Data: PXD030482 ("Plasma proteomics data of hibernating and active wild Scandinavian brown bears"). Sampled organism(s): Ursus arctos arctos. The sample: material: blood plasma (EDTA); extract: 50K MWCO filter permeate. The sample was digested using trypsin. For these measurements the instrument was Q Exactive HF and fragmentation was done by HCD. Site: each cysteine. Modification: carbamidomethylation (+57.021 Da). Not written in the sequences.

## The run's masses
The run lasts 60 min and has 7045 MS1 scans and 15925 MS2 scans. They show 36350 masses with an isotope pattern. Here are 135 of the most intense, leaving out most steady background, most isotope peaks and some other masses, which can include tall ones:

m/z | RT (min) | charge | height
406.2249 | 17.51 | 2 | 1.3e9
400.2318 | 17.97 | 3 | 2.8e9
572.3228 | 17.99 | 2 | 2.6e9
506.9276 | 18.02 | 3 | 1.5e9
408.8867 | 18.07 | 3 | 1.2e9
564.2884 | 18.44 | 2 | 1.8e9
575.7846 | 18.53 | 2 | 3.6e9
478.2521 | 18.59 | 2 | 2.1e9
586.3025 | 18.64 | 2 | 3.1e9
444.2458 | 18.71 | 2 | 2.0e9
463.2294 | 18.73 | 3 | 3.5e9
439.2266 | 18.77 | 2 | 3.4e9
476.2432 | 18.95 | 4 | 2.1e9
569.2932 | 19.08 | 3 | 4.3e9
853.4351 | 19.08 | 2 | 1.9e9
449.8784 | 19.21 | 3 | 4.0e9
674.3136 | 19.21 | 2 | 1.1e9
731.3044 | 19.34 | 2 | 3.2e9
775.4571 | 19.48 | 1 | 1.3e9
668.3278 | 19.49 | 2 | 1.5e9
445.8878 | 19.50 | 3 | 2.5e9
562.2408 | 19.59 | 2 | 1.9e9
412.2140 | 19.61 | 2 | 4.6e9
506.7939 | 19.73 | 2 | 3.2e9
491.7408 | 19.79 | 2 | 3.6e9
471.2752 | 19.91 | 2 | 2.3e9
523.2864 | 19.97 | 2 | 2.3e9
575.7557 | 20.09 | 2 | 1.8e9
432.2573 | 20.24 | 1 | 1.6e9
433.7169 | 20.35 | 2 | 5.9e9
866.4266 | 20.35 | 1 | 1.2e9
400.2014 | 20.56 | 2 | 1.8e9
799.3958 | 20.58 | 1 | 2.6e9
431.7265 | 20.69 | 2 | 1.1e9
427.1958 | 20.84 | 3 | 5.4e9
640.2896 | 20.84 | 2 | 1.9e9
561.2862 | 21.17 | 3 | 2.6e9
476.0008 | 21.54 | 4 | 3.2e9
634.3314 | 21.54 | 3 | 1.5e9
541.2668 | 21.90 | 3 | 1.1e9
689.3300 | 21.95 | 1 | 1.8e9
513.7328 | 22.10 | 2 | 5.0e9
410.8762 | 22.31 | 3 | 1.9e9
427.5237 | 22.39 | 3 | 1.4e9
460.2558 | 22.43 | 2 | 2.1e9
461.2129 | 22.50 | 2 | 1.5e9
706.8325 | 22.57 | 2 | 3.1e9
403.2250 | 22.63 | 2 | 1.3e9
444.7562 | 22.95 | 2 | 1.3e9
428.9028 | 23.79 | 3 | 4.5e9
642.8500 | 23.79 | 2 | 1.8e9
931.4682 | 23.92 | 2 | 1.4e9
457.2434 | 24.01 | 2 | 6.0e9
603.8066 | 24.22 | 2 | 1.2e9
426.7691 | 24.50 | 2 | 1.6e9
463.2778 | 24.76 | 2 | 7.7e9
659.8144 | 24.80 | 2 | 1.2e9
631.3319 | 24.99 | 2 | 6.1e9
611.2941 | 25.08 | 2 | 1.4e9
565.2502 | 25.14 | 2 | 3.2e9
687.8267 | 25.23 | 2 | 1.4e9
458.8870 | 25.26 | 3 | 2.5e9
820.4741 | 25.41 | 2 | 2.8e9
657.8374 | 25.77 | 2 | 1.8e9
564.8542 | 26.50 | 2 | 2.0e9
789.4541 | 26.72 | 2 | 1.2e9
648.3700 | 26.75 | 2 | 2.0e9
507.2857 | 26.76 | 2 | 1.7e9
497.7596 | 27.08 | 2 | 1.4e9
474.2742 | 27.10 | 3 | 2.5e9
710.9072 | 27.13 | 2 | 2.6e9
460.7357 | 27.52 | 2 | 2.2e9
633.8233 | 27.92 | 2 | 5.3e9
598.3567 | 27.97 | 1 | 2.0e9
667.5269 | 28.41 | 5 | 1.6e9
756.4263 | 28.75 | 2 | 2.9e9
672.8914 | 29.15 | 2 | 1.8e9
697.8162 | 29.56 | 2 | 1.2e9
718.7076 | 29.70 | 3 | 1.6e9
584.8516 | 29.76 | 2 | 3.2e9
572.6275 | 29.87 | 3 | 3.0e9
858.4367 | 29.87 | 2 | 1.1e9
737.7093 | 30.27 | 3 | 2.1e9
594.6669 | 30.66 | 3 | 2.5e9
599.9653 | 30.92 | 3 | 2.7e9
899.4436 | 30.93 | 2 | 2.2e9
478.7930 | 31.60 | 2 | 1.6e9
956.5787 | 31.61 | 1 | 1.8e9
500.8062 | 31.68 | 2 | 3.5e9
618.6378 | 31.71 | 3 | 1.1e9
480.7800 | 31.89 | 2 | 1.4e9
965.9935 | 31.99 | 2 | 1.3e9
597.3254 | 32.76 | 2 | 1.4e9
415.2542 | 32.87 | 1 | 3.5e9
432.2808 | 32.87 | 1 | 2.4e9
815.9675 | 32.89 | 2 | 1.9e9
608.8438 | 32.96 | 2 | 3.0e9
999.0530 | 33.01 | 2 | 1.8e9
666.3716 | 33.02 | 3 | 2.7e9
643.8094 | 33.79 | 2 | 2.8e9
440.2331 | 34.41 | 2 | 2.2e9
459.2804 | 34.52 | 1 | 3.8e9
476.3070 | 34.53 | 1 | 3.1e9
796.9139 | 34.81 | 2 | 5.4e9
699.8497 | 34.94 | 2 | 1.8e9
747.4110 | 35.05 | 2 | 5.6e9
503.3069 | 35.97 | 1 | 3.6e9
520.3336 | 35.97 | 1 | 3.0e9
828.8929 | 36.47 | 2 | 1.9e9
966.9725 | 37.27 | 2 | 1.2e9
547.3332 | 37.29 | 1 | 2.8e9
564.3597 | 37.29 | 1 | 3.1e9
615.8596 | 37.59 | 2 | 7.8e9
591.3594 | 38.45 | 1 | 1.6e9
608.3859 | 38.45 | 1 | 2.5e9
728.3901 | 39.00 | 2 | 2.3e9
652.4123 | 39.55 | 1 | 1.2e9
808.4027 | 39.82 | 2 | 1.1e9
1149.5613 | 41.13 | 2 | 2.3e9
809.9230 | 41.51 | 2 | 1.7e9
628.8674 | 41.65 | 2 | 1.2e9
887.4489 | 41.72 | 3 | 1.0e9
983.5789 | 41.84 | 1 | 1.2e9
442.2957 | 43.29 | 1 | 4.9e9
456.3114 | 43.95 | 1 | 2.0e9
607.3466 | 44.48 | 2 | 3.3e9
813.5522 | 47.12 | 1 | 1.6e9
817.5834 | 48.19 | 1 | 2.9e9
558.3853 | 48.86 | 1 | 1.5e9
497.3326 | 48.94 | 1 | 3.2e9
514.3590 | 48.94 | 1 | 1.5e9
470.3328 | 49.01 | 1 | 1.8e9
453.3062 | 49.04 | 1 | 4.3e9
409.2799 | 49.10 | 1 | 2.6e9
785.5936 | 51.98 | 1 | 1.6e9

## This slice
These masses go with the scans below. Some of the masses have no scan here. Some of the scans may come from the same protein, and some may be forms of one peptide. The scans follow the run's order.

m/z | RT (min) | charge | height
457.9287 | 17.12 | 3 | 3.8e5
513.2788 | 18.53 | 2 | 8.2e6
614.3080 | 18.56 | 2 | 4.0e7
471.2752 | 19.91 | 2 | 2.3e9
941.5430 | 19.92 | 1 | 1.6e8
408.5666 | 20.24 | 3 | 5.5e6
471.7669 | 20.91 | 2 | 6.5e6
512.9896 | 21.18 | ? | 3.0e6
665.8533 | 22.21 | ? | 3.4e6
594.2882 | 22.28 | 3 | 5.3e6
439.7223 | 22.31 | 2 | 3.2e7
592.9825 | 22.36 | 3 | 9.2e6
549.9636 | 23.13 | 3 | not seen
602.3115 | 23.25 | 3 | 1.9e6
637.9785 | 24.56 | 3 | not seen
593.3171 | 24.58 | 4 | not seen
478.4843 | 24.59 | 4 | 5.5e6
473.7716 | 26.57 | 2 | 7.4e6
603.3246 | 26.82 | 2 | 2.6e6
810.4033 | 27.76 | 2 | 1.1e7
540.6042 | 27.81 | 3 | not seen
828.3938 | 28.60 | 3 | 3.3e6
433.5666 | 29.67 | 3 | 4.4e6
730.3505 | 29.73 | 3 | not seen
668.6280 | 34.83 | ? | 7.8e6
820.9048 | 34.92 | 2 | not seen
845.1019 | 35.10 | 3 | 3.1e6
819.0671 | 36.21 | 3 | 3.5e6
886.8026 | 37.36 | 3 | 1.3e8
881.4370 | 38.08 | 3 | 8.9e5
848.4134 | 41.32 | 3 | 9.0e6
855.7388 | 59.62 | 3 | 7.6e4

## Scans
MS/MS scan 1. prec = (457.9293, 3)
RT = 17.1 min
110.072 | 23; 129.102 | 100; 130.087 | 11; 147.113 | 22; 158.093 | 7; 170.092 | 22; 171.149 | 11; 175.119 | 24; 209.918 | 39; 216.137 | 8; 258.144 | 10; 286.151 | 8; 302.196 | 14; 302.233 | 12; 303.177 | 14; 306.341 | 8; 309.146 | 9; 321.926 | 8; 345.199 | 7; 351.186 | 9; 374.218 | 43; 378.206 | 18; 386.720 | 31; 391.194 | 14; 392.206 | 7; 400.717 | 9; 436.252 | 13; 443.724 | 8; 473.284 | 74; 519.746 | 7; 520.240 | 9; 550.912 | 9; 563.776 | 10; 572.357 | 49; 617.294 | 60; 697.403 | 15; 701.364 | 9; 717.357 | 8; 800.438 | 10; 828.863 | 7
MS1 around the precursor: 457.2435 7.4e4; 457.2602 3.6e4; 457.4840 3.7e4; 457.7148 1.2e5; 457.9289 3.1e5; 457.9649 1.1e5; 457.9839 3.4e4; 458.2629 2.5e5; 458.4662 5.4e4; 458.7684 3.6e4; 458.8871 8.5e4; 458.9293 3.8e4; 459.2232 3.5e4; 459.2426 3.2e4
Peptide candidates:
1. SKDKNQVVVAAGR | 0.99
From: Phosphatidylinositol-glycan-specific phospholipase D (GPLD1, A0A8M1H189, Ursus maritimus)
Marked peaks:
- 175.119: y1
- 303.177: y3
- 374.218: y4
- 473.284: y5
- 572.357: y6
- 216.137: b2
- 701.364: b6
- 351.186: b6++
- 800.438: b7
- 400.717: b7++
- 158.093: y1-NH3
- 286.151: y3-NH3
- 392.206: b7-NH3++

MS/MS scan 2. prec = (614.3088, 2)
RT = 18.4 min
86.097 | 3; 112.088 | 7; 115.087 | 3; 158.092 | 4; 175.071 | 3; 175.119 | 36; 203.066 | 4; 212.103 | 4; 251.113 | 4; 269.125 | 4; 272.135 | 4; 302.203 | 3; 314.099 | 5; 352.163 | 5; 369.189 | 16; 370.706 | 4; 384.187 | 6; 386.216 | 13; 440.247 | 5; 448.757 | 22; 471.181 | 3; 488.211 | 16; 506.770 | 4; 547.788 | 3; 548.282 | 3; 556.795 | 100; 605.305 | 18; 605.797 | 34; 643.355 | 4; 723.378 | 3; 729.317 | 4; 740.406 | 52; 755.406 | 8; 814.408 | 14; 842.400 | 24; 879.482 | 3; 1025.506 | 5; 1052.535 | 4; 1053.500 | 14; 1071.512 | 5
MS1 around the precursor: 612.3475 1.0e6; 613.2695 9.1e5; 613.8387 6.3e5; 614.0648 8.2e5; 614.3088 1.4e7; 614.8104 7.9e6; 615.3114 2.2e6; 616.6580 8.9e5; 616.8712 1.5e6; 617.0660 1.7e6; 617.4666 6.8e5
Peptide candidates:
1. DTDRPSGIPNR | 0.75
Marked peaks:
- 175.119: y1
- 386.216: y3
- 643.355: y6
- 740.406: y7
- 370.706: y7++
- 448.757: y8++
- 556.795: y10++
- 488.211: b4
- 729.317: b7
- 842.400: b8
- 1053.500: b10
- 158.092: y1-NH3
- 272.135: y2-NH3
- 369.189: y3-NH3
- 723.378: y7-NH3
- 879.482: y8-NH3
- 440.247: y8-NH3++
- 547.788: y10-H2O++
- 548.282: y10-NH3++
- 314.099: b3-H2O
- 471.181: b4-NH3
- 814.408: a8
- 1025.506: a10
- 605.305: parent-H2O++
- 605.797: parent-NH3++
- 212.103: PN internal
- 86.097: Imm-L/I
- 112.088: Imm-R-NH3

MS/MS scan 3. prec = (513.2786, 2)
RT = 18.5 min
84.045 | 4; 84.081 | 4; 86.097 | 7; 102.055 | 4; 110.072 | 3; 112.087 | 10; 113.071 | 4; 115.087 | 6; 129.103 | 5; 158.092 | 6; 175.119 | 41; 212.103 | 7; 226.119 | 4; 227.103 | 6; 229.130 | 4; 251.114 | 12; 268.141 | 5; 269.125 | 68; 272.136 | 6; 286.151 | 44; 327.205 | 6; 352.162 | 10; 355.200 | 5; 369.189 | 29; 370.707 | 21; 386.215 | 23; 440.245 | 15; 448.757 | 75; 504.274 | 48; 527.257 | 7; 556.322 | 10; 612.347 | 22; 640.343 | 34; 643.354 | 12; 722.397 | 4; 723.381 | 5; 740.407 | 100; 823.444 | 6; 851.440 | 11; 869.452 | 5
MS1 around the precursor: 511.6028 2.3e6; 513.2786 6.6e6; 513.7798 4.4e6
Peptide candidates:
1. ERPSGIPNR | 0.99
From: Ig-like domain-containing protein (A0A452SXG8, Ursus maritimus)
Marked peaks:
- 175.119: y1
- 386.215: y3
- 556.322: y5
- 643.354: y6
- 740.407: y7
- 370.707: y7++
- 448.757: y8++
- 286.151: b2
- 527.257: b5
- 640.343: b6
- 851.440: b8
- 158.092: y1-NH3
- 272.136: y2-NH3
- 369.189: y3-NH3
- 722.397: y7-H2O
- 723.381: y7-NH3
- 440.245: y8-NH3++
- 268.141: b2-H2O
- 269.125: b2-NH3
- 102.055: a1
- 612.347: a6
- 823.444: a8
- 504.274: parent-H2O++
- 212.103: PN internal
- 355.200: PSGI internal
- 84.045: Imm-E-H2O
- 86.097: Imm-L/I
- 112.087: Imm-R-NH3

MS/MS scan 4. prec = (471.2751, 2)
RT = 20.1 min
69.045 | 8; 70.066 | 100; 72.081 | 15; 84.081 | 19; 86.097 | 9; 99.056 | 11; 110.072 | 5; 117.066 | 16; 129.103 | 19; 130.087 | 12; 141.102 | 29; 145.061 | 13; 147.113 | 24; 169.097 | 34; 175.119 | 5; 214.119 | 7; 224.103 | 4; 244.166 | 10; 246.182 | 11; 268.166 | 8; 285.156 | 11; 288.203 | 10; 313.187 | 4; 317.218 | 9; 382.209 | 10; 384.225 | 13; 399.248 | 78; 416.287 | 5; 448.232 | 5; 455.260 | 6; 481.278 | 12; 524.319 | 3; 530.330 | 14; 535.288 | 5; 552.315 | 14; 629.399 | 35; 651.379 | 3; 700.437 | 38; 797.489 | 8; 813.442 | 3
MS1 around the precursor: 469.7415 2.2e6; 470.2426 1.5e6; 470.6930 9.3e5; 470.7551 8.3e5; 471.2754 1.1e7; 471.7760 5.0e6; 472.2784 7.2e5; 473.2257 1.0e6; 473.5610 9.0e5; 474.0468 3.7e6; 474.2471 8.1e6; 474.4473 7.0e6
Peptide candidates:
1. GSPAVNVAVK | 0.99
From: Transthyretin (TTR, A0A384C416, Ursus maritimus)
Marked peaks:
- 147.113: y1
- 246.182: y2
- 317.218: y3
- 416.287: y4
- 530.330: y5
- 629.399: y6
- 700.437: y7
- 797.489: y8
- 399.248: y8++
- 145.061: b2
- 129.103: y1-H2O
- 130.087: y1-NH3
- 224.103: b3-H2O
- 117.066: a2
- 214.119: a3
- 141.102: PA-CO internal
- 169.097: PA internal
- 268.166: PAV internal
- 285.156: AVN internal
- 313.187: VNV internal
- 382.209: PAVN internal
- 384.225: AVNV internal
- 481.278: PAVNV internal
- 552.315: PAVNVA internal
- 70.066: Imm-P
- 72.081: Imm-V
- 84.081: Imm-K-NH3

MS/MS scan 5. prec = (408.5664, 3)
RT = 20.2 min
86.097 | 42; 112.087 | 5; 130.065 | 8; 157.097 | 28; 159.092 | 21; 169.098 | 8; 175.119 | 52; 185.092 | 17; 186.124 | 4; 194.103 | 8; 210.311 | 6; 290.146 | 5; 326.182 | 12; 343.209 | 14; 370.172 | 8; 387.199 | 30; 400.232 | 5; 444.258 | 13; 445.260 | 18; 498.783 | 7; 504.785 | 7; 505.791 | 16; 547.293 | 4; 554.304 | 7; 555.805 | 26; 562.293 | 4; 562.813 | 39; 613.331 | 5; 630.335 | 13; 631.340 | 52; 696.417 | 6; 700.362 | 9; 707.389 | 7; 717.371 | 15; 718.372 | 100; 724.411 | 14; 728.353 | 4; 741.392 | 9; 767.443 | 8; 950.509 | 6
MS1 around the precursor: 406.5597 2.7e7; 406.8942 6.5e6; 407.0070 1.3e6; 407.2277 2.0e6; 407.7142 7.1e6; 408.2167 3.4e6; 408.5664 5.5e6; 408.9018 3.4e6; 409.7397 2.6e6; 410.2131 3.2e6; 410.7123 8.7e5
Peptide candidates:
1. VNLRPSGIPDR | 0.75
Marked peaks:
- 175.119: y1
- 290.146: y2
- 387.199: y3
- 194.103: y3++
- 741.392: y7
- 505.791: y9++
- 562.813: y10++
- 724.411: b7
- 370.172: y3-NH3
- 554.304: y10-NH3++
- 707.389: b7-NH3
- 186.124: a2
- 696.417: a7
- 86.097: Imm-L/I
- 112.087: Imm-R-NH3

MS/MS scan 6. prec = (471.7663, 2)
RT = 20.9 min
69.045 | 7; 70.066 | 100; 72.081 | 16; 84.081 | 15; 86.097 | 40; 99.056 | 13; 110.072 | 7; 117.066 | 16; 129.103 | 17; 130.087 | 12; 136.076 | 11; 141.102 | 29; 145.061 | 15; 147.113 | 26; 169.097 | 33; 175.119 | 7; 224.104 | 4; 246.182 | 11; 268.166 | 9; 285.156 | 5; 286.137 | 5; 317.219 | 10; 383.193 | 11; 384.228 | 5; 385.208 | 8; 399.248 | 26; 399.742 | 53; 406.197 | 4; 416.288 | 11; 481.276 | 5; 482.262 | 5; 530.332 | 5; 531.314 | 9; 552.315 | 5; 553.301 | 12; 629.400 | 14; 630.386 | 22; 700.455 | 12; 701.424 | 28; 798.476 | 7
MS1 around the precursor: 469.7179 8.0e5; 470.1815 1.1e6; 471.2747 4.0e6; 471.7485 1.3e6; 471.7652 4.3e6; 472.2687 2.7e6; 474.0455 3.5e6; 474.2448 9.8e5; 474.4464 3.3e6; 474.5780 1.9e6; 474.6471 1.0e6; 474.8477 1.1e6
Relative to scan 4, the neutral mass is about 0.98 Da heavier. Shared peaks include scan 4's b2, y1, y2, y3 and y4. Shifted by that mass, divided by the ion's charge: that scan's y5 to 531.314, y6 to 630.386, y7 to 701.424, y8 to 798.476, y8++ to 399.742.
Peptide candidates:
1. GSPAVN[+0.9840]VAVK | 0.95
From: Transthyretin (TTR, A0A384C416, Ursus maritimus)
Marked peaks:
- 147.113: y1
- 246.182: y2
- 317.219: y3
- 416.288: y4
- 531.314: y5
- 630.386: y6
- 701.424: y7
- 798.476: y8
- 399.742: y8++
- 145.061: b2
- 129.103: y1-H2O
- 130.087: y1-NH3
- 224.104: b3-H2O
- 117.066: a2
- 141.102: PA-CO internal
- 169.097: PA internal
- 268.166: PAV internal
- 383.193: PAVN[+0.9840] internal
- 385.208: AVN[+0.9840]V internal
- 482.262: PAVN[+0.9840]V internal
- 553.301: PAVN[+0.9840]VA internal
- 70.066: Imm-P
- 72.081: Imm-V
- 84.081: Imm-K-NH3

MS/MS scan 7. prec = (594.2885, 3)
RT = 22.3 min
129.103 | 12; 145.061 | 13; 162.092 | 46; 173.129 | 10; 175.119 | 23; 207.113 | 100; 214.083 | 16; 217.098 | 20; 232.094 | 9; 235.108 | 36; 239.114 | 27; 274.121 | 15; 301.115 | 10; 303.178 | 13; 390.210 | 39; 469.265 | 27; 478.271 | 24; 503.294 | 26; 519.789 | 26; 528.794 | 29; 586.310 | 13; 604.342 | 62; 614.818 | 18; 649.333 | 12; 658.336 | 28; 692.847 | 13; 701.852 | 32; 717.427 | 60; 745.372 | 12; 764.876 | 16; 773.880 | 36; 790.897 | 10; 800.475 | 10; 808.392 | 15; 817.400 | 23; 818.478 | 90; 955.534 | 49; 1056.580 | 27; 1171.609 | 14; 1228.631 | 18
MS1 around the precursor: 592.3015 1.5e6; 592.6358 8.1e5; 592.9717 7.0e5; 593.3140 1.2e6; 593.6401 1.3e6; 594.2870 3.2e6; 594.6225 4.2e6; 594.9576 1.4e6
Peptide candidates:
1. FSGSSSGN[+0.9840]THTLTISGAR | 0.99
From: Ig-like domain-containing protein (A0A452SXG8, Ursus maritimus)
Marked peaks:
- 175.119: y1
- 303.178: y3
- 390.210: y4
- 503.294: y5
- 604.342: y6
- 717.427: y7
- 818.478: y8
- 955.534: y9
- 478.271: y9++
- 1056.580: y10
- 528.794: y10++
- 1171.609: y11
- 586.310: y11++
- 1228.631: y12
- 614.818: y12++
- 658.336: y13++
- 701.852: y14++
- 745.372: y15++
- 773.880: y16++
- 817.400: y17++
- 235.108: b2
- 469.265: y9-H2O++
- 519.789: y10-H2O++
- 649.333: y13-H2O++
- 692.847: y14-H2O++
- 764.876: y16-H2O++
- 808.392: y17-H2O++
- 217.098: b2-H2O
- 274.121: b3-H2O
- 207.113: a2
- 145.061: SG internal
- 214.083: SGS-H2O internal
- 232.094: SGS internal
- 239.114: TH internal

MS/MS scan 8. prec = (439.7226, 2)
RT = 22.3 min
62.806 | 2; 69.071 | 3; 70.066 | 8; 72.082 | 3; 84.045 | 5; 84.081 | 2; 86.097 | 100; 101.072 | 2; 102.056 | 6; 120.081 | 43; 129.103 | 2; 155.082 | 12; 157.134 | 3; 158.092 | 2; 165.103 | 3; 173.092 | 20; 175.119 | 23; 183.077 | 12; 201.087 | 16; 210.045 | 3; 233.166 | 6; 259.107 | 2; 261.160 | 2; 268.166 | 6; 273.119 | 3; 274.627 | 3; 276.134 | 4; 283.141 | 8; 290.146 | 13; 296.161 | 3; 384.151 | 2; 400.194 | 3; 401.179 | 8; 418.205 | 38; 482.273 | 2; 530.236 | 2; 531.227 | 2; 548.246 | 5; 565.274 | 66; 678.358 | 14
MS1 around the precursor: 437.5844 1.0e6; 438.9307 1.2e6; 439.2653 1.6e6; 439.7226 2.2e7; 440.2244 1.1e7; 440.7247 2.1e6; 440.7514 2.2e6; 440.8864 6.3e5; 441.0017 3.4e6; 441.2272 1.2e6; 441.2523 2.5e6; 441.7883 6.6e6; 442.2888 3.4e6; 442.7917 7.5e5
Peptide candidates:
1. EAIFQDR | 0.99
From: Pulmonary surfactant-associated protein B (SFTPB, A0A384CVA8, Ursus maritimus)
Marked peaks:
- 175.119: y1
- 290.146: y2
- 418.205: y3
- 565.274: y4
- 283.141: y4++
- 678.358: y5
- 201.087: b2
- 158.092: y1-NH3
- 273.119: y2-NH3
- 400.194: y3-H2O
- 401.179: y3-NH3
- 548.246: y4-NH3
- 274.627: y4-NH3++
- 183.077: b2-H2O
- 296.161: b3-H2O
- 102.056: a1
- 173.092: a2
- 233.166: IF-CO internal
- 261.160: IF internal
- 276.134: FQ internal
- 84.045: Imm-E-H2O
- 86.097: Imm-L/I
- 101.072: Imm-Q
- 120.081: Imm-F

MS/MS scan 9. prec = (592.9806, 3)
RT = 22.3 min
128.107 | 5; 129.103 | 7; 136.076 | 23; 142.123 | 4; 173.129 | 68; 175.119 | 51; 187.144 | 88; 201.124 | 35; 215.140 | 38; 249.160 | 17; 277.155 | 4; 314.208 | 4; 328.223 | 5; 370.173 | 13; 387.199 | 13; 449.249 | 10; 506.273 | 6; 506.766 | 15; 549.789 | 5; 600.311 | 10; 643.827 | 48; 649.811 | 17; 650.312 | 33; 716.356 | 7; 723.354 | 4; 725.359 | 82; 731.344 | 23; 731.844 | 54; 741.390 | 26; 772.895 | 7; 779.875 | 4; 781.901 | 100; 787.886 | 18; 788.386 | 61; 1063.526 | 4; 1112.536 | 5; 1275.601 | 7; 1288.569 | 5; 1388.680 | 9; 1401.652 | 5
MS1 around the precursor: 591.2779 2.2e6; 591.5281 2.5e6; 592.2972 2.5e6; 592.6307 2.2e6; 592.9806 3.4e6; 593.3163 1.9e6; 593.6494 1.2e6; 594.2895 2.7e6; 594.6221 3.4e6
Peptide candidates:
1. TIIYSTSNRPSGIPDR | 0.99
From: Ig-like domain-containing protein (A0A452RJL6, Ursus americanus)
Marked peaks:
- 175.119: y1
- 387.199: y3
- 741.390: y7
- 449.249: y8++
- 506.273: y9++
- 549.789: y10++
- 600.311: y11++
- 643.827: y12++
- 725.359: y13++
- 781.901: y14++
- 215.140: b2
- 328.223: b3
- 370.173: y3-NH3
- 716.356: y13-H2O++
- 772.895: y14-H2O++
- 187.144: a2
- 249.160: IY-CO internal
- 277.155: IY internal
- 136.076: Imm-Y

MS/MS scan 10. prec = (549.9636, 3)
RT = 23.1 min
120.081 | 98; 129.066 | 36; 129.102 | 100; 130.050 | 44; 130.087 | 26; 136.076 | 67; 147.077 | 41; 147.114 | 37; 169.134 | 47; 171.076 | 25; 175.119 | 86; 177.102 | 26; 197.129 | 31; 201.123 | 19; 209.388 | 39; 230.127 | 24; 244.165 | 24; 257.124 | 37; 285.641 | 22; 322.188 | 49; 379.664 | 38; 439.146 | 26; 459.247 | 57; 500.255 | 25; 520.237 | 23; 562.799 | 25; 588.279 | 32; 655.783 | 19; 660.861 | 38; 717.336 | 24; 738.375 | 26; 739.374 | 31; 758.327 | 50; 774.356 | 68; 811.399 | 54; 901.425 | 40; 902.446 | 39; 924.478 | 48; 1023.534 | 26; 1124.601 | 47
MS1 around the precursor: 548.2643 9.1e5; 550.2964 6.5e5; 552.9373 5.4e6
Peptide candidates:
1. AGQAPVTVIYKDTER | 0.99
From: Ig-like domain-containing protein (A0A452SXG8, Ursus maritimus)
Marked peaks:
- 175.119: y1
- 520.237: y4
- 811.399: y6
- 924.478: y7
- 1124.601: y9
- 562.799: y9++
- 660.861: y11++
- 129.066: b2
- 257.124: b3
- 136.076: Imm-Y

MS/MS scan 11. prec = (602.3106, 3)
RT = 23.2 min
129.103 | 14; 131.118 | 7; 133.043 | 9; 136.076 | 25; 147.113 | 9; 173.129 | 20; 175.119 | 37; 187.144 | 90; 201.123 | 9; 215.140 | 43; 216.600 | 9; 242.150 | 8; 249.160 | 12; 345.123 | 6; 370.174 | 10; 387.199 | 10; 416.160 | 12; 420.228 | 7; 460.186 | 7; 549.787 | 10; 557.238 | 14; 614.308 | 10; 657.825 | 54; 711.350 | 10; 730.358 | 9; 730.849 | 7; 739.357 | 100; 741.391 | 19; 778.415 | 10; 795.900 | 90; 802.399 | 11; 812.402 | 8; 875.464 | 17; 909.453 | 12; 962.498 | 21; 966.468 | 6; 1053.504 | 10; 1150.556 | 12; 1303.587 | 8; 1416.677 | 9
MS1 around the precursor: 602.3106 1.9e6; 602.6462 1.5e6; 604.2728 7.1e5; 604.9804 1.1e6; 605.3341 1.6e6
Compared with scan 9, this peptide measures about 27.99 Da heavier. Shared peaks include that scan's b2, y1, y3, y7 and y10++. Shifted by that mass, divided by the ion's charge: scan 9's y11++ to 614.308, y12++ to 657.825, y13++ to 739.357, y14++ to 795.900.
Peptide candidates:
1. TIIYST[+27.9949]SNRPSGIPDR | 0.70
2. TIIYS[+27.9949]TSNRPSGIPDR | 0.10
3. TIIYSTS[+27.9949]NRPSGIPDR | 0.05
From: Ig-like domain-containing protein (A0A452RJL6, Ursus americanus)
Marked peaks, taking the likeliest candidate:
- 175.119: y1
- 387.199: y3
- 741.391: y7
- 549.787: y10++
- 614.308: y11++
- 657.825: y12++
- 739.357: y13++
- 795.900: y14++
- 215.140: b2
- 370.174: y3-NH3
- 730.358: y13-H2O++
- 730.849: y13-NH3++
- 187.144: a2
- 136.076: Imm-Y

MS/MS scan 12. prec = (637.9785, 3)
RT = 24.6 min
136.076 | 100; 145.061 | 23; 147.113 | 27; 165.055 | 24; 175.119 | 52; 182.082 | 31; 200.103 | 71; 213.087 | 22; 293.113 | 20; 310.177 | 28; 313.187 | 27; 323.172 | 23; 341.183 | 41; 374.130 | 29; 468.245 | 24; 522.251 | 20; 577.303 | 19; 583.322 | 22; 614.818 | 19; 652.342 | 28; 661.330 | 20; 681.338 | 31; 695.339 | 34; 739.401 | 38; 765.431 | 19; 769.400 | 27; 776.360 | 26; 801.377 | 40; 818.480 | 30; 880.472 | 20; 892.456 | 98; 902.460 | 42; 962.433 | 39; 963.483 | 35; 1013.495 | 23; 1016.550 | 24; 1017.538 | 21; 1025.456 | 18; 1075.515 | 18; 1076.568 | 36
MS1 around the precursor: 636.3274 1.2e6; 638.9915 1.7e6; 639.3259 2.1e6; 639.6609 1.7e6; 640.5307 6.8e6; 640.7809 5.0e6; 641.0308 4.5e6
Peptide candidates:
1. SGNDPNHFRPPGLPDKY at M+1 | 0.90
From: Serum amyloid A protein (LOC103659450, A0A384BRG5, Ursus maritimus)
Marked peaks:
- 182.082: y1
- 310.177: y2
- 522.251: y4
- 769.400: y13++
- 145.061: b2
- 374.130: b4
- 1025.456: b9
- 695.339: b13++
- 801.377: b15++
- 341.183: PDK internal
- 577.303: PPGLPD internal
- 136.076: Imm-Y

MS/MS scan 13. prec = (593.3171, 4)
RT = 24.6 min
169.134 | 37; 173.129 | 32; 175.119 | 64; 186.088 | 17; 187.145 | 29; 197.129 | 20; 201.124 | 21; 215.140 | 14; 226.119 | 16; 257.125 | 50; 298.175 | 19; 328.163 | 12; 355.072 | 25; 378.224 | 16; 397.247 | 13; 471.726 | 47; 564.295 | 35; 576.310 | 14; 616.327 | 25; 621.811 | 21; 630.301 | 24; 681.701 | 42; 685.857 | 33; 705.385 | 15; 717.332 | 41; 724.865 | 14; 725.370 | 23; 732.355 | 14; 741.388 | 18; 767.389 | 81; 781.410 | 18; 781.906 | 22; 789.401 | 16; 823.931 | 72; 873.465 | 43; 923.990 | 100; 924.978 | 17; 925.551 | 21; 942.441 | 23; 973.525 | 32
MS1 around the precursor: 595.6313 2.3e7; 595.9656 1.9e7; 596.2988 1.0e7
Relative to scan 10, this peptide measures about 722.37 Da heavier. The peaks in common include scan 10's b3 and y1. Shifted by that mass, divided by the ion's charge: that scan's y9++ to 923.990 (y16++ here).
Peptide candidates:
1. AGQAPVTVIYKDTERPSGIPDR | 0.99
From: Ig-like domain-containing protein (A0A452SXG8, Ursus maritimus) (or a close relative)
Marked peaks:
- 175.119: y1
- 741.388: y7
- 564.295: y10++
- 621.811: y11++
- 685.857: y12++
- 767.389: y13++
- 823.931: y14++
- 873.465: y15++
- 923.990: y16++
- 616.327: y16+++
- 973.525: y17++
- 681.701: y18+++
- 705.385: y19+++
- 257.125: b3
- 328.163: b4
- 576.310: b16+++
- 169.134: PV-CO internal
- 173.129: VT-CO internal
- 186.088: GQ internal
- 197.129: PV internal
- 201.124: VT internal
- 298.175: PVT internal
- 397.247: PVTV internal

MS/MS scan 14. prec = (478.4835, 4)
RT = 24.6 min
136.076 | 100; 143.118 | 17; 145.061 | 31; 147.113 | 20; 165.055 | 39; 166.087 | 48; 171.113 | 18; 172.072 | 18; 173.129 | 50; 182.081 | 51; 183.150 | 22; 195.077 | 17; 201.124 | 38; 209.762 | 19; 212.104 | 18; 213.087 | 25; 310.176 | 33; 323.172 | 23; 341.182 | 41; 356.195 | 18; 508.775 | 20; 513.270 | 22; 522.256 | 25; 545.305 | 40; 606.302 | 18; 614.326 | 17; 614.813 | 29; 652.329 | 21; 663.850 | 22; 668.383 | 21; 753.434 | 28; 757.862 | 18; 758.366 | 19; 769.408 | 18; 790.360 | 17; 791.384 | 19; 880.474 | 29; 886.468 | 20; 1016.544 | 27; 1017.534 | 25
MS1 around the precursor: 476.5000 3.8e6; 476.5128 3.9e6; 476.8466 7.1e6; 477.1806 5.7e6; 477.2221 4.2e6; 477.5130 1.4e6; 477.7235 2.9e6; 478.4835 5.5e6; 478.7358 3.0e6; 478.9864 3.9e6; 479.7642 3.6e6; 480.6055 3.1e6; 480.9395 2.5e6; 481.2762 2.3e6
Peptide candidates:
1. SGNDPNHFRPPGLPDKY | 0.90
From: Serum amyloid A protein (LOC103659450, A0A384BRG5, Ursus maritimus)
Marked peaks:
- 182.081: y1
- 310.176: y2
- 522.256: y4
- 886.468: y8
- 663.850: y11++
- 513.270: y13+++
- 145.061: b2
- 341.182: PDK internal
- 652.329: PNHFR internal
- 136.076: Imm-Y

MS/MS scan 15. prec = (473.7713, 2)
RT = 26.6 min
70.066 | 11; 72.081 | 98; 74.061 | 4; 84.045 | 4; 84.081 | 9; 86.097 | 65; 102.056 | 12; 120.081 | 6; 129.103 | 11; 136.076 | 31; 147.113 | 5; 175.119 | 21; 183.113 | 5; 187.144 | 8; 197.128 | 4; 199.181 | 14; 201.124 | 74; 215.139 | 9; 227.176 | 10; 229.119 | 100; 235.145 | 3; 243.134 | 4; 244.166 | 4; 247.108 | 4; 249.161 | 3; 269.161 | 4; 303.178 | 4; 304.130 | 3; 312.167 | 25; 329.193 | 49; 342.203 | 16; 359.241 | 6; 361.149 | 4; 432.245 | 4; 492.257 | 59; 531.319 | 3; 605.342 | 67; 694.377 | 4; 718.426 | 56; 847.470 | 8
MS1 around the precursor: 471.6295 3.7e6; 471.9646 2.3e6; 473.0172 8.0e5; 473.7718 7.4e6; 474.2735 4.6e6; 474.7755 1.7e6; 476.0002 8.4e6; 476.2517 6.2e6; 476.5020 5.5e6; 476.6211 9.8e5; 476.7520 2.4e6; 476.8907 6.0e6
Peptide candidates:
1. VEILYPGR | 0.99
From: Complement component C6 (C6, A0A452RW31, Ursus americanus)
Marked peaks:
- 175.119: y1
- 329.193: y3
- 492.257: y4
- 605.342: y5
- 303.178: y5++
- 718.426: y6
- 847.470: y7
- 229.119: b2
- 342.203: b3
- 312.167: y3-NH3
- 201.124: a2
- 199.181: IL-CO internal
- 215.139: EI-CO internal
- 227.176: IL internal
- 243.134: EI internal
- 70.066: Imm-P
- 72.081: Imm-V
- 84.045: Imm-E-H2O
- 86.097: Imm-L/I
- 102.056: Imm-E
- 136.076: Imm-Y

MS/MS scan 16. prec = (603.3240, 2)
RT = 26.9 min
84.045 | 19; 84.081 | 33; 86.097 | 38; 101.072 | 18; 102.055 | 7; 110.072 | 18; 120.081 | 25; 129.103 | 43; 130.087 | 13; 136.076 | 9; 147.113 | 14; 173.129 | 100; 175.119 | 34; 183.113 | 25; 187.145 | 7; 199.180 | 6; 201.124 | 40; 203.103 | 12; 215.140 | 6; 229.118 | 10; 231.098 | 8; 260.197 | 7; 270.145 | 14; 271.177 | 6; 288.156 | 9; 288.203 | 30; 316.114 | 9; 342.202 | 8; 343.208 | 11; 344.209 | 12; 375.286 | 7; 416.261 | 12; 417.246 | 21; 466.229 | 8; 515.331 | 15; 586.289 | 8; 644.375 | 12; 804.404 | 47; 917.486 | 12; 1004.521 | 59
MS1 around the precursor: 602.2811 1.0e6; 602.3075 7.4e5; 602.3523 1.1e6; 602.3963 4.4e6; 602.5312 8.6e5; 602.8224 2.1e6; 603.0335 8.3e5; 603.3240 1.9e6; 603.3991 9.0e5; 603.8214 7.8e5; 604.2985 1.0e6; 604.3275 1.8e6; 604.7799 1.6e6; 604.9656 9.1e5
Peptide candidates:
1. TVSICEVGAIR at M+1 | 0.99
From: Complement component C6 (C6, A0A452RW31, Ursus americanus)
Marked peaks:
- 175.119: y1
- 288.203: y2
- 416.261: y4
- 515.331: y5
- 644.375: y6
- 804.404: y7
- 917.486: y8
- 1004.521: y9
- 201.124: b2
- 288.156: b3
- 271.177: y2-NH3
- 183.113: b2-H2O
- 270.145: b3-H2O
- 173.129: a2
- 229.118: EV internal
- 84.045: Imm-E-H2O
- 86.097: Imm-L/I
- 102.055: Imm-E

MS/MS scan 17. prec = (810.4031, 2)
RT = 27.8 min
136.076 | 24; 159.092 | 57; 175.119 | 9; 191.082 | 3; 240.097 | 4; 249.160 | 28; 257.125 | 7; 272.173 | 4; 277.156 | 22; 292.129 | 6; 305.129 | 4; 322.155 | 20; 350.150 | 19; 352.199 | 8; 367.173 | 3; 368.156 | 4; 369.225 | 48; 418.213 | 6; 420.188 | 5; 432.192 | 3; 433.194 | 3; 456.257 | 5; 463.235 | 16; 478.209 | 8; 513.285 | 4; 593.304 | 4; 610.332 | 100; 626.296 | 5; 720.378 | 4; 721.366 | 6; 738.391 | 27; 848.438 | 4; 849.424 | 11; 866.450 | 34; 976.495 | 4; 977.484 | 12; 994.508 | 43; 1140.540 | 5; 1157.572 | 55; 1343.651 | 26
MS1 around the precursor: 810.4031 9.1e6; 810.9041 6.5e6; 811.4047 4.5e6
Peptide candidates:
1. IYWYQQQPGSPPR | 0.99
From: Ig-like domain-containing protein (A0A452RJH2, Ursus americanus)
Marked peaks:
- 175.119: y1
- 272.173: y2
- 369.225: y3
- 456.257: y4
- 610.332: y6
- 738.391: y7
- 866.450: y8
- 994.508: y9
- 1157.572: y10
- 1343.651: y11
- 277.156: b2
- 463.235: b3
- 626.296: b4
- 352.199: y3-NH3
- 593.304: y6-NH3
- 720.378: y7-H2O
- 721.366: y7-NH3
- 848.438: y8-H2O
- 849.424: y8-NH3
- 976.495: y9-H2O
- 977.484: y9-NH3
- 1140.540: y10-NH3
- 249.160: a2
- 257.125: QQ internal
- 292.129: YQ internal
- 322.155: YW-CO internal
- 350.150: YW internal
- 420.188: YQQ internal
- 478.209: WYQ internal
- 136.076: Imm-Y
- 159.092: Imm-W

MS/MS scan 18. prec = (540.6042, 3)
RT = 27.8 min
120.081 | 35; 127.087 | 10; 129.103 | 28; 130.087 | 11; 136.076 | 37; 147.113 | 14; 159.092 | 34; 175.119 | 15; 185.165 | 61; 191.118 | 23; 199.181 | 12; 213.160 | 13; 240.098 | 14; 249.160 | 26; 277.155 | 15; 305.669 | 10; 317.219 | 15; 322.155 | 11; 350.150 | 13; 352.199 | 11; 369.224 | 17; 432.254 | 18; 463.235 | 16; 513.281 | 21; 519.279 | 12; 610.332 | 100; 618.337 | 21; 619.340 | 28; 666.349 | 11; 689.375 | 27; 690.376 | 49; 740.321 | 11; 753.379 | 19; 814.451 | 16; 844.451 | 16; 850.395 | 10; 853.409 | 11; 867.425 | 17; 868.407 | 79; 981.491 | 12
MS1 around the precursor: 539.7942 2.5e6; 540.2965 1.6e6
The same neutral mass as scan 17, at another charge and at about the same time. Recurring here: scan 17's b2, b3, y1, y3 and y6.
Peptide candidates:
1. IYWYQQQPGSPPR | 0.99
From: Ig-like domain-containing protein (A0A452RJH2, Ursus americanus)
Marked peaks:
- 175.119: y1
- 369.224: y3
- 513.281: y5
- 610.332: y6
- 305.669: y6++
- 277.155: b2
- 463.235: b3
- 352.199: y3-NH3
- 249.160: a2
- 136.076: Imm-Y
- 159.092: Imm-W

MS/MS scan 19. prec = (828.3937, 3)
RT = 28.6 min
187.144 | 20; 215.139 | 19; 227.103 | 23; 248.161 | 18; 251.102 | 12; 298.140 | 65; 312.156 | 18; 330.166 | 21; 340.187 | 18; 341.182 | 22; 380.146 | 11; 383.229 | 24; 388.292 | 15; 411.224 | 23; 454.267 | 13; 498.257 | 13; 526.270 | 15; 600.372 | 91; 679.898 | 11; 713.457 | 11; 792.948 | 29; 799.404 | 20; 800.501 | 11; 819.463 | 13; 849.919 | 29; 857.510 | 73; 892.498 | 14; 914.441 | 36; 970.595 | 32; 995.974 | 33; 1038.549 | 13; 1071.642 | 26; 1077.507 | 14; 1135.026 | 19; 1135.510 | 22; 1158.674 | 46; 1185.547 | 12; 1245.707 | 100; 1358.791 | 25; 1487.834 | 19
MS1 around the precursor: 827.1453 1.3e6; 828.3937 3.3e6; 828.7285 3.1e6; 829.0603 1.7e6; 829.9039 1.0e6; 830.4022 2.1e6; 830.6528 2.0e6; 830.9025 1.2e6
Peptide candidates:
1. ITDYYETSSQCSRPGIVFMTK | 0.99
From: Chemokine interleukin-8-like domain-containing protein (A0A452QK18, Ursus americanus)
Marked peaks:
- 248.161: y2
- 526.270: y4
- 892.498: y8
- 799.404: y14++
- 849.919: y15++
- 914.441: y16++
- 995.974: y17++
- 1077.507: y18++
- 1135.026: y19++
- 1185.547: y20++
- 215.139: b2
- 330.166: b3
- 312.156: b3-H2O
- 187.144: a2
- 380.146: TDY internal

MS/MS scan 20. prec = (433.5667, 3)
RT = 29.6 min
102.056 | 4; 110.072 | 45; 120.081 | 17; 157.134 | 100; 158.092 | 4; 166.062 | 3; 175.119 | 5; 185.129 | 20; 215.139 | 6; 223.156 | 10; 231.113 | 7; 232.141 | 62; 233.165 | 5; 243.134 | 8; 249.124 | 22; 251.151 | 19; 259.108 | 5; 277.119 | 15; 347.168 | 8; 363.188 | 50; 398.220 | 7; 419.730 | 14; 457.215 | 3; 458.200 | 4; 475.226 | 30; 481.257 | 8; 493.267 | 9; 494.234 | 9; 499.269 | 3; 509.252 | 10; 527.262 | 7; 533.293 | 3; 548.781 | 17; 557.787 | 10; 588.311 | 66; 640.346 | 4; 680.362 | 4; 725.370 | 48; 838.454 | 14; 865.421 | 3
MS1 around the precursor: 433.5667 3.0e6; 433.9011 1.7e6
Peptide candidates:
1. ALEFLHLQDGR | 0.99
From: Phosphatidylinositol-glycan-specific phospholipase D (GPLD1, A0A8M1H189, Ursus maritimus)
Marked peaks:
- 175.119: y1
- 232.141: y2
- 347.168: y3
- 475.226: y4
- 588.311: y5
- 725.370: y6
- 363.188: y6++
- 838.454: y7
- 419.730: y7++
- 493.267: y8++
- 557.787: y9++
- 185.129: b2
- 158.092: y1-NH3
- 457.215: y4-H2O
- 458.200: y4-NH3
- 548.781: y9-H2O++
- 157.134: a2
- 215.139: LE-CO internal
- 223.156: LH-CO internal
- 243.134: LE internal
- 249.124: EF-CO internal
- 251.151: LH internal
- 259.108: EF-H2O internal
- 277.119: EF internal
- 398.220: FLH internal
- 494.234: HLQD internal
- 527.262: EFLH internal
- 102.056: Imm-E
- 110.072: Imm-H
- 120.081: Imm-F

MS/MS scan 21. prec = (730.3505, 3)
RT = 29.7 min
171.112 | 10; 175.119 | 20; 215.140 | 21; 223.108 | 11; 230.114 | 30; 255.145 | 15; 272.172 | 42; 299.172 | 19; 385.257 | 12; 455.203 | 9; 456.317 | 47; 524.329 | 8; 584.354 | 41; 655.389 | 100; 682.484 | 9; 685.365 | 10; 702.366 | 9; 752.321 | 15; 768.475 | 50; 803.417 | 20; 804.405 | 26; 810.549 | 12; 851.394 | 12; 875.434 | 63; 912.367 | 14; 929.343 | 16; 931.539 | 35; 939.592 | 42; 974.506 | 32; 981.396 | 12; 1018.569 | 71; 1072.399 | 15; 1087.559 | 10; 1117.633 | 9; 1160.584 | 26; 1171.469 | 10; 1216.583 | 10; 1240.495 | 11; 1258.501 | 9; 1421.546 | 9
Peptide candidates:
1. GPYHPAECCVSYIAQAIPR | 0.99
From: Chemokine interleukin-8-like domain-containing protein (A0A452QK18, Ursus americanus)
Marked peaks:
- 175.119: y1
- 272.172: y2
- 385.257: y3
- 584.354: y5
- 655.389: y6
- 768.475: y7
- 931.539: y8
- 1018.569: y9
- 1117.633: y10
- 455.203: b4
- 912.367: b8
- 1072.399: b9
- 1171.469: b10
- 1258.501: b11
- 255.145: y2-NH3
- 1240.495: b11-H2O

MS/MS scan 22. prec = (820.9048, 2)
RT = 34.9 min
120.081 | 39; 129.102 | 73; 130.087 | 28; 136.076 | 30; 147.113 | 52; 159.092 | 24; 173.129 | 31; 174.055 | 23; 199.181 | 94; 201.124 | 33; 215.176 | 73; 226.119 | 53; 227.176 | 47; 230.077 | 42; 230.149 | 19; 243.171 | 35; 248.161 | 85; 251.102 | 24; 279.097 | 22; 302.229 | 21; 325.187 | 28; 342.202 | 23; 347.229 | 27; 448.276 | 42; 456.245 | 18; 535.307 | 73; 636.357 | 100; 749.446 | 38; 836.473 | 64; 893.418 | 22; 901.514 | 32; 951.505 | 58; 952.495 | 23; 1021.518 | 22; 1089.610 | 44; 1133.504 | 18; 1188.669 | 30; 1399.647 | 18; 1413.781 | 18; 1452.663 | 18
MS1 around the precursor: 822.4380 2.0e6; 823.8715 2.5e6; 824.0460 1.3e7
Peptide candidates: no confident match

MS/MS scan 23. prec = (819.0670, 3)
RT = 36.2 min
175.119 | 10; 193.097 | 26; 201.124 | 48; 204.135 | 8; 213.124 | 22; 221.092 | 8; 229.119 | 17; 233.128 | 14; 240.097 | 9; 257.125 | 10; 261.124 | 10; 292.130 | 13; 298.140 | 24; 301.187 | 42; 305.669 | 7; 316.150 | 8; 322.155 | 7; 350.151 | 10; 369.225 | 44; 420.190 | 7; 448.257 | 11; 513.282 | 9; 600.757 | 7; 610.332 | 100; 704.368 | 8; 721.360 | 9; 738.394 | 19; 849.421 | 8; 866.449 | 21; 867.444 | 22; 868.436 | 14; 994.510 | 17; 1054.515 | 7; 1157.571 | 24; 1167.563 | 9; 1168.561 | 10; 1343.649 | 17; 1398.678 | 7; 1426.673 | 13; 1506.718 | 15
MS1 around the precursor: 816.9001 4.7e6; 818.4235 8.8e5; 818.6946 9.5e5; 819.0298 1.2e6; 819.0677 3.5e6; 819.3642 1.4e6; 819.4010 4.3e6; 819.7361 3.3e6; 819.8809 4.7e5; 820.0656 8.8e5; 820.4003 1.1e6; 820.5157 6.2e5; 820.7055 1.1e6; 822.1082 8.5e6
Against scan 17, the neutral mass is about 835.39 Da heavier. Recurring here: scan 17's y1, y3, y6, y7, y8, y9, y10 and y11.
Peptide candidates:
1. DISVGSYNIYWYQQQPGSPPR | 0.90
From: Ig-like domain-containing protein (A0A452RJH2, Ursus americanus)
Marked peaks:
- 175.119: y1
- 369.225: y3
- 513.282: y5
- 610.332: y6
- 305.669: y6++
- 738.394: y7
- 866.449: y8
- 994.510: y9
- 1157.571: y10
- 1343.649: y11
- 1506.718: y12
- 229.119: b2
- 316.150: b3
- 721.360: y7-NH3
- 849.421: y8-NH3
- 298.140: b3-H2O
- 201.124: a2
- 257.125: QQ internal
- 292.130: YQ internal
- 322.155: YW-CO internal
- 350.151: YW internal
- 420.190: YQQ internal

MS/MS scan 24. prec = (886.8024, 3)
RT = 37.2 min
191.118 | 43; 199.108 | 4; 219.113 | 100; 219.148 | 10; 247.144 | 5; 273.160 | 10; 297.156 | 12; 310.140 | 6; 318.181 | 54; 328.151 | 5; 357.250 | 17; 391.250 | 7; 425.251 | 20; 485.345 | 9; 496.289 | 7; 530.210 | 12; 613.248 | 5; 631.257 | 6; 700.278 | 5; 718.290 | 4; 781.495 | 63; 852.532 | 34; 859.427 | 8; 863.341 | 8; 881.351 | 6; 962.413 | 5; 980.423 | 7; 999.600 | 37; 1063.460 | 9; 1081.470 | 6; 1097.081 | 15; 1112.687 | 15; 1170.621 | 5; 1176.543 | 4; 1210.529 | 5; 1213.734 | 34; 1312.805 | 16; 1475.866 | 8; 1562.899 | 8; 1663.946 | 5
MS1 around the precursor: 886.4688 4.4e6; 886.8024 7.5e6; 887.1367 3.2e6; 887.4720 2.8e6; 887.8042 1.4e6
Peptide candidates: unknown

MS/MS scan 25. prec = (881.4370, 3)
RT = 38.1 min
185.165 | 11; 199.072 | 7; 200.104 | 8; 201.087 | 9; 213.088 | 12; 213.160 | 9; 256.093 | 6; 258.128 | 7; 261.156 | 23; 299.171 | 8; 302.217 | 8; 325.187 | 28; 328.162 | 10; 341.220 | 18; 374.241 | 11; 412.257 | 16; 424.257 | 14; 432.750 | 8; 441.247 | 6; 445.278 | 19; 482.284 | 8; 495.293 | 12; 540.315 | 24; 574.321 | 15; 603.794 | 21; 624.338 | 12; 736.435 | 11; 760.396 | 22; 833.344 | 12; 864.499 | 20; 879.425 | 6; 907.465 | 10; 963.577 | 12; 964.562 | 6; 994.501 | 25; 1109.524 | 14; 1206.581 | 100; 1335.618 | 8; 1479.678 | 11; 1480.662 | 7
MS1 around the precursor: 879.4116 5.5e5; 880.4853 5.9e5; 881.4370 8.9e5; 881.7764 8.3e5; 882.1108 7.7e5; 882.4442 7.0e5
Peptide candidates:
1. VLQAQPVQVAEGSEPDSFWEALGGK | 0.90
From: Gelsolin (GSN, A0A452QF67, Ursus americanus)
Marked peaks:
- 261.156: y3
- 374.241: y4
- 445.278: y5
- 574.321: y6
- 760.396: y7
- 907.465: y8
- 994.501: y9
- 1109.524: y10
- 1206.581: y11
- 603.794: y11++
- 1335.618: y12
- 1479.678: y14
- 213.160: b2
- 341.220: b3
- 412.257: b4
- 540.315: b5
- 736.435: b7
- 864.499: b8
- 185.165: a2
- 200.104: QA internal
- 201.087: AE internal
- 213.088: PD internal
- 299.171: QVA internal
- 325.187: QPV internal
- 328.162: QAQ internal
- 424.257: PVQV internal
- 441.247: LQAQ internal
- 495.293: PVQVA internal
- 624.338: PVQVAE internal

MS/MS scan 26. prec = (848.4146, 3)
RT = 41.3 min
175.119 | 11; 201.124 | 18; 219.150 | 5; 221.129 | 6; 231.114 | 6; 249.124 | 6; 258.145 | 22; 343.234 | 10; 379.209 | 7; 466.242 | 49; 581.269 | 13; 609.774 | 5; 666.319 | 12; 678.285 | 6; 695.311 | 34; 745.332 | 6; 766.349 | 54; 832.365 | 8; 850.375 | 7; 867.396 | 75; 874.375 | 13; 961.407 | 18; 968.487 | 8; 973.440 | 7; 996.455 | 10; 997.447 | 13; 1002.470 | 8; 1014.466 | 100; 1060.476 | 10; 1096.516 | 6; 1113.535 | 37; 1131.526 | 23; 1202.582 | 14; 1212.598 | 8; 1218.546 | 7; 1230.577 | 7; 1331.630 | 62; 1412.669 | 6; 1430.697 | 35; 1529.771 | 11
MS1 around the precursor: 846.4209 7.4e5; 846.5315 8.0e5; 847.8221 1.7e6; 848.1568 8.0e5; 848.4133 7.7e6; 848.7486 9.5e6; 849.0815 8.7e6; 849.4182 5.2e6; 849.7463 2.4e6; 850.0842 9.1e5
Peptide candidates:
1. SLGISPFHEYAEVVFTANDSGFR | 0.99
From: Transthyretin (TTR, A0A384C416, Ursus maritimus)
Marked peaks:
- 175.119: y1
- 379.209: y3
- 466.242: y4
- 581.269: y5
- 695.311: y6
- 766.349: y7
- 867.396: y8
- 1014.466: y9
- 1113.535: y10
- 1212.598: y11
- 201.124: b2
- 258.145: b3
- 968.487: b9
- 1202.582: b11
- 1331.630: b12
- 666.319: b12++
- 1430.697: b13
- 1529.771: b14
- 678.285: y6-NH3
- 850.375: y8-NH3
- 996.455: y9-H2O
- 997.447: y9-NH3
- 1096.516: y10-NH3
- 221.129: FT-CO internal
- 231.114: FT-H2O internal
- 249.124: FT internal
- 745.332: PFHEYA internal

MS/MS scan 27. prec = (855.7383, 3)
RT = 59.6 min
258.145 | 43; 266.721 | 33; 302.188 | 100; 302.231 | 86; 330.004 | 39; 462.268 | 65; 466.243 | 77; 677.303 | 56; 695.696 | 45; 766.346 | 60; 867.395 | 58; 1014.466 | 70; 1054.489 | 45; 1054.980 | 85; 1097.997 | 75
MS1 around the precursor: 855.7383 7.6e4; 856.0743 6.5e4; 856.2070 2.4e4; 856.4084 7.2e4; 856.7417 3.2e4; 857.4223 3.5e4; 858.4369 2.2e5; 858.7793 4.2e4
Peptide candidates:
1. SLGISPFHEYAEVVFTANDSGFR + a sodium ion in place of a proton (+21.982 Da) (site open) | 0.40
From: Transthyretin (TTR, A0A384C416, Ursus maritimus), if the peptide is right
Marked peaks:
- 466.243: y4
- 766.346: y7
- 867.395: y8
- 1014.466: y9
- 1054.489: y18++
- 1097.997: y19++
- 258.145: b3
- 677.303: b12++

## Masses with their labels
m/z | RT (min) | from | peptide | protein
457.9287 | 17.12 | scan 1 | SKDKNQVVVAAGR | GPLD1
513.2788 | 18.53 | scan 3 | ERPSGIPNR | Ig-like domain-containing protein (A0A452SXG8)
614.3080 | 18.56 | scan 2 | DTDRPSGIPNR (uncertain) | -
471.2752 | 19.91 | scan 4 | GSPAVNVAVK | TTR
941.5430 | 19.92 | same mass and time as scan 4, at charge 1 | GSPAVNVAVK | TTR
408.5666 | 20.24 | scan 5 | VNLRPSGIPDR (uncertain) | -
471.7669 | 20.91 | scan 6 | GSPAVN[+0.9840]VAVK | TTR
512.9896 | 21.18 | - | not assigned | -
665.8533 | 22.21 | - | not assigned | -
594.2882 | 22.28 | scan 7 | FSGSSSGN[+0.9840]THTLTISGAR | Ig-like domain-containing protein (A0A452SXG8)
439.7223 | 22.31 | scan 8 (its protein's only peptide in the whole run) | EAIFQDR | SFTPB (rests on one peptide)
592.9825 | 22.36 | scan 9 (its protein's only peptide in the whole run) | TIIYSTSNRPSGIPDR | Ig-like domain-containing protein (A0A452RJL6) (rests on one peptide)
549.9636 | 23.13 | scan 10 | AGQAPVTVIYKDTER | Ig-like domain-containing protein (A0A452SXG8)
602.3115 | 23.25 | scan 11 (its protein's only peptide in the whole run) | TIIYST[+27.9949]SNRPSGIPDR (site uncertain) | Ig-like domain-containing protein (A0A452RJL6) (rests on one peptide)
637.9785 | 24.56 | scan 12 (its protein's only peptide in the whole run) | SGNDPNHFRPPGLPDKY at M+1 | Serum amyloid A protein (A0A384BRG5) (rests on one peptide)
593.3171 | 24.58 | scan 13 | AGQAPVTVIYKDTERPSGIPDR | Ig-like domain-containing protein (A0A452SXG8) (or a close relative)
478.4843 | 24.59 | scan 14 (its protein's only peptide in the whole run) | SGNDPNHFRPPGLPDKY | Serum amyloid A protein (A0A384BRG5) (rests on one peptide)
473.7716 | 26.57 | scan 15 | VEILYPGR | Complement component C6 (A0A452RW31)
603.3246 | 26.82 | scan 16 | TVSICEVGAIR at M+1 | Complement component C6 (A0A452RW31)
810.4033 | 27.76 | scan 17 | IYWYQQQPGSPPR | Ig-like domain-containing protein (A0A452RJH2)
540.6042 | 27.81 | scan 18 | IYWYQQQPGSPPR | Ig-like domain-containing protein (A0A452RJH2)
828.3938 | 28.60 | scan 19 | ITDYYETSSQCSRPGIVFMTK | Chemokine interleukin-8-like domain-containing protein (A0A452QK18)
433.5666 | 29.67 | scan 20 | ALEFLHLQDGR | GPLD1
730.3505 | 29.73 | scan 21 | GPYHPAECCVSYIAQAIPR | Chemokine interleukin-8-like domain-containing protein (A0A452QK18)
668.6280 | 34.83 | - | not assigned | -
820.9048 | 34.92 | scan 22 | not assigned | -
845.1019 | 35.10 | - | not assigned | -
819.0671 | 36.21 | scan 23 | DISVGSYNIYWYQQQPGSPPR | Ig-like domain-containing protein (A0A452RJH2)
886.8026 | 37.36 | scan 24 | not assigned | -
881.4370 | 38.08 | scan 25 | VLQAQPVQVAEGSEPDSFWEALGGK | GSN
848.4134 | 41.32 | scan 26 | SLGISPFHEYAEVVFTANDSGFR | TTR
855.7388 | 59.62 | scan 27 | SLGISPFHEYAEVVFTANDSGFR plus a sodium ion in place of a proton (+21.982 Da), site not determined (only a guess) | TTR, if the peptide is right

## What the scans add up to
- Scans 1 and 20: 2 peptides of Phosphatidylinositol-glycan-specific phospholipase D (GPLD1, A0A8M1H189, Ursus maritimus). These scans cover residues 36-46 and 809-821 of its 840 residues.
- Scans 3, 7, 10 and 13: 4 peptides of Ig-like domain-containing protein (A0A452SXG8, Ursus maritimus). These scans cover residues 58-97 of its 194 residues. 1 of the peptides could also come from a close relative.
- Scans 4, 6 and 26: 2 peptides of Transthyretin (TTR, A0A384C416, Ursus maritimus). These scans cover residues 42-51 and 101-123 of its 147 residues. Scan 27 may belong here too.
- Scans 15 and 16: 2 peptides of Complement component C6 (C6, A0A452RW31, Ursus americanus). These scans cover residues 713-723 and 729-736 of its 739 residues.
- Scans 17, 18 and 23: 2 peptides of Ig-like domain-containing protein (A0A452RJH2, Ursus americanus). These scans cover residues 46-66 of its 175 residues.
- Scans 19 and 21: 2 peptides of Chemokine interleukin-8-like domain-containing protein (A0A452QK18, Ursus americanus). These scans cover residues 67-85 and 88-108 of its 133 residues.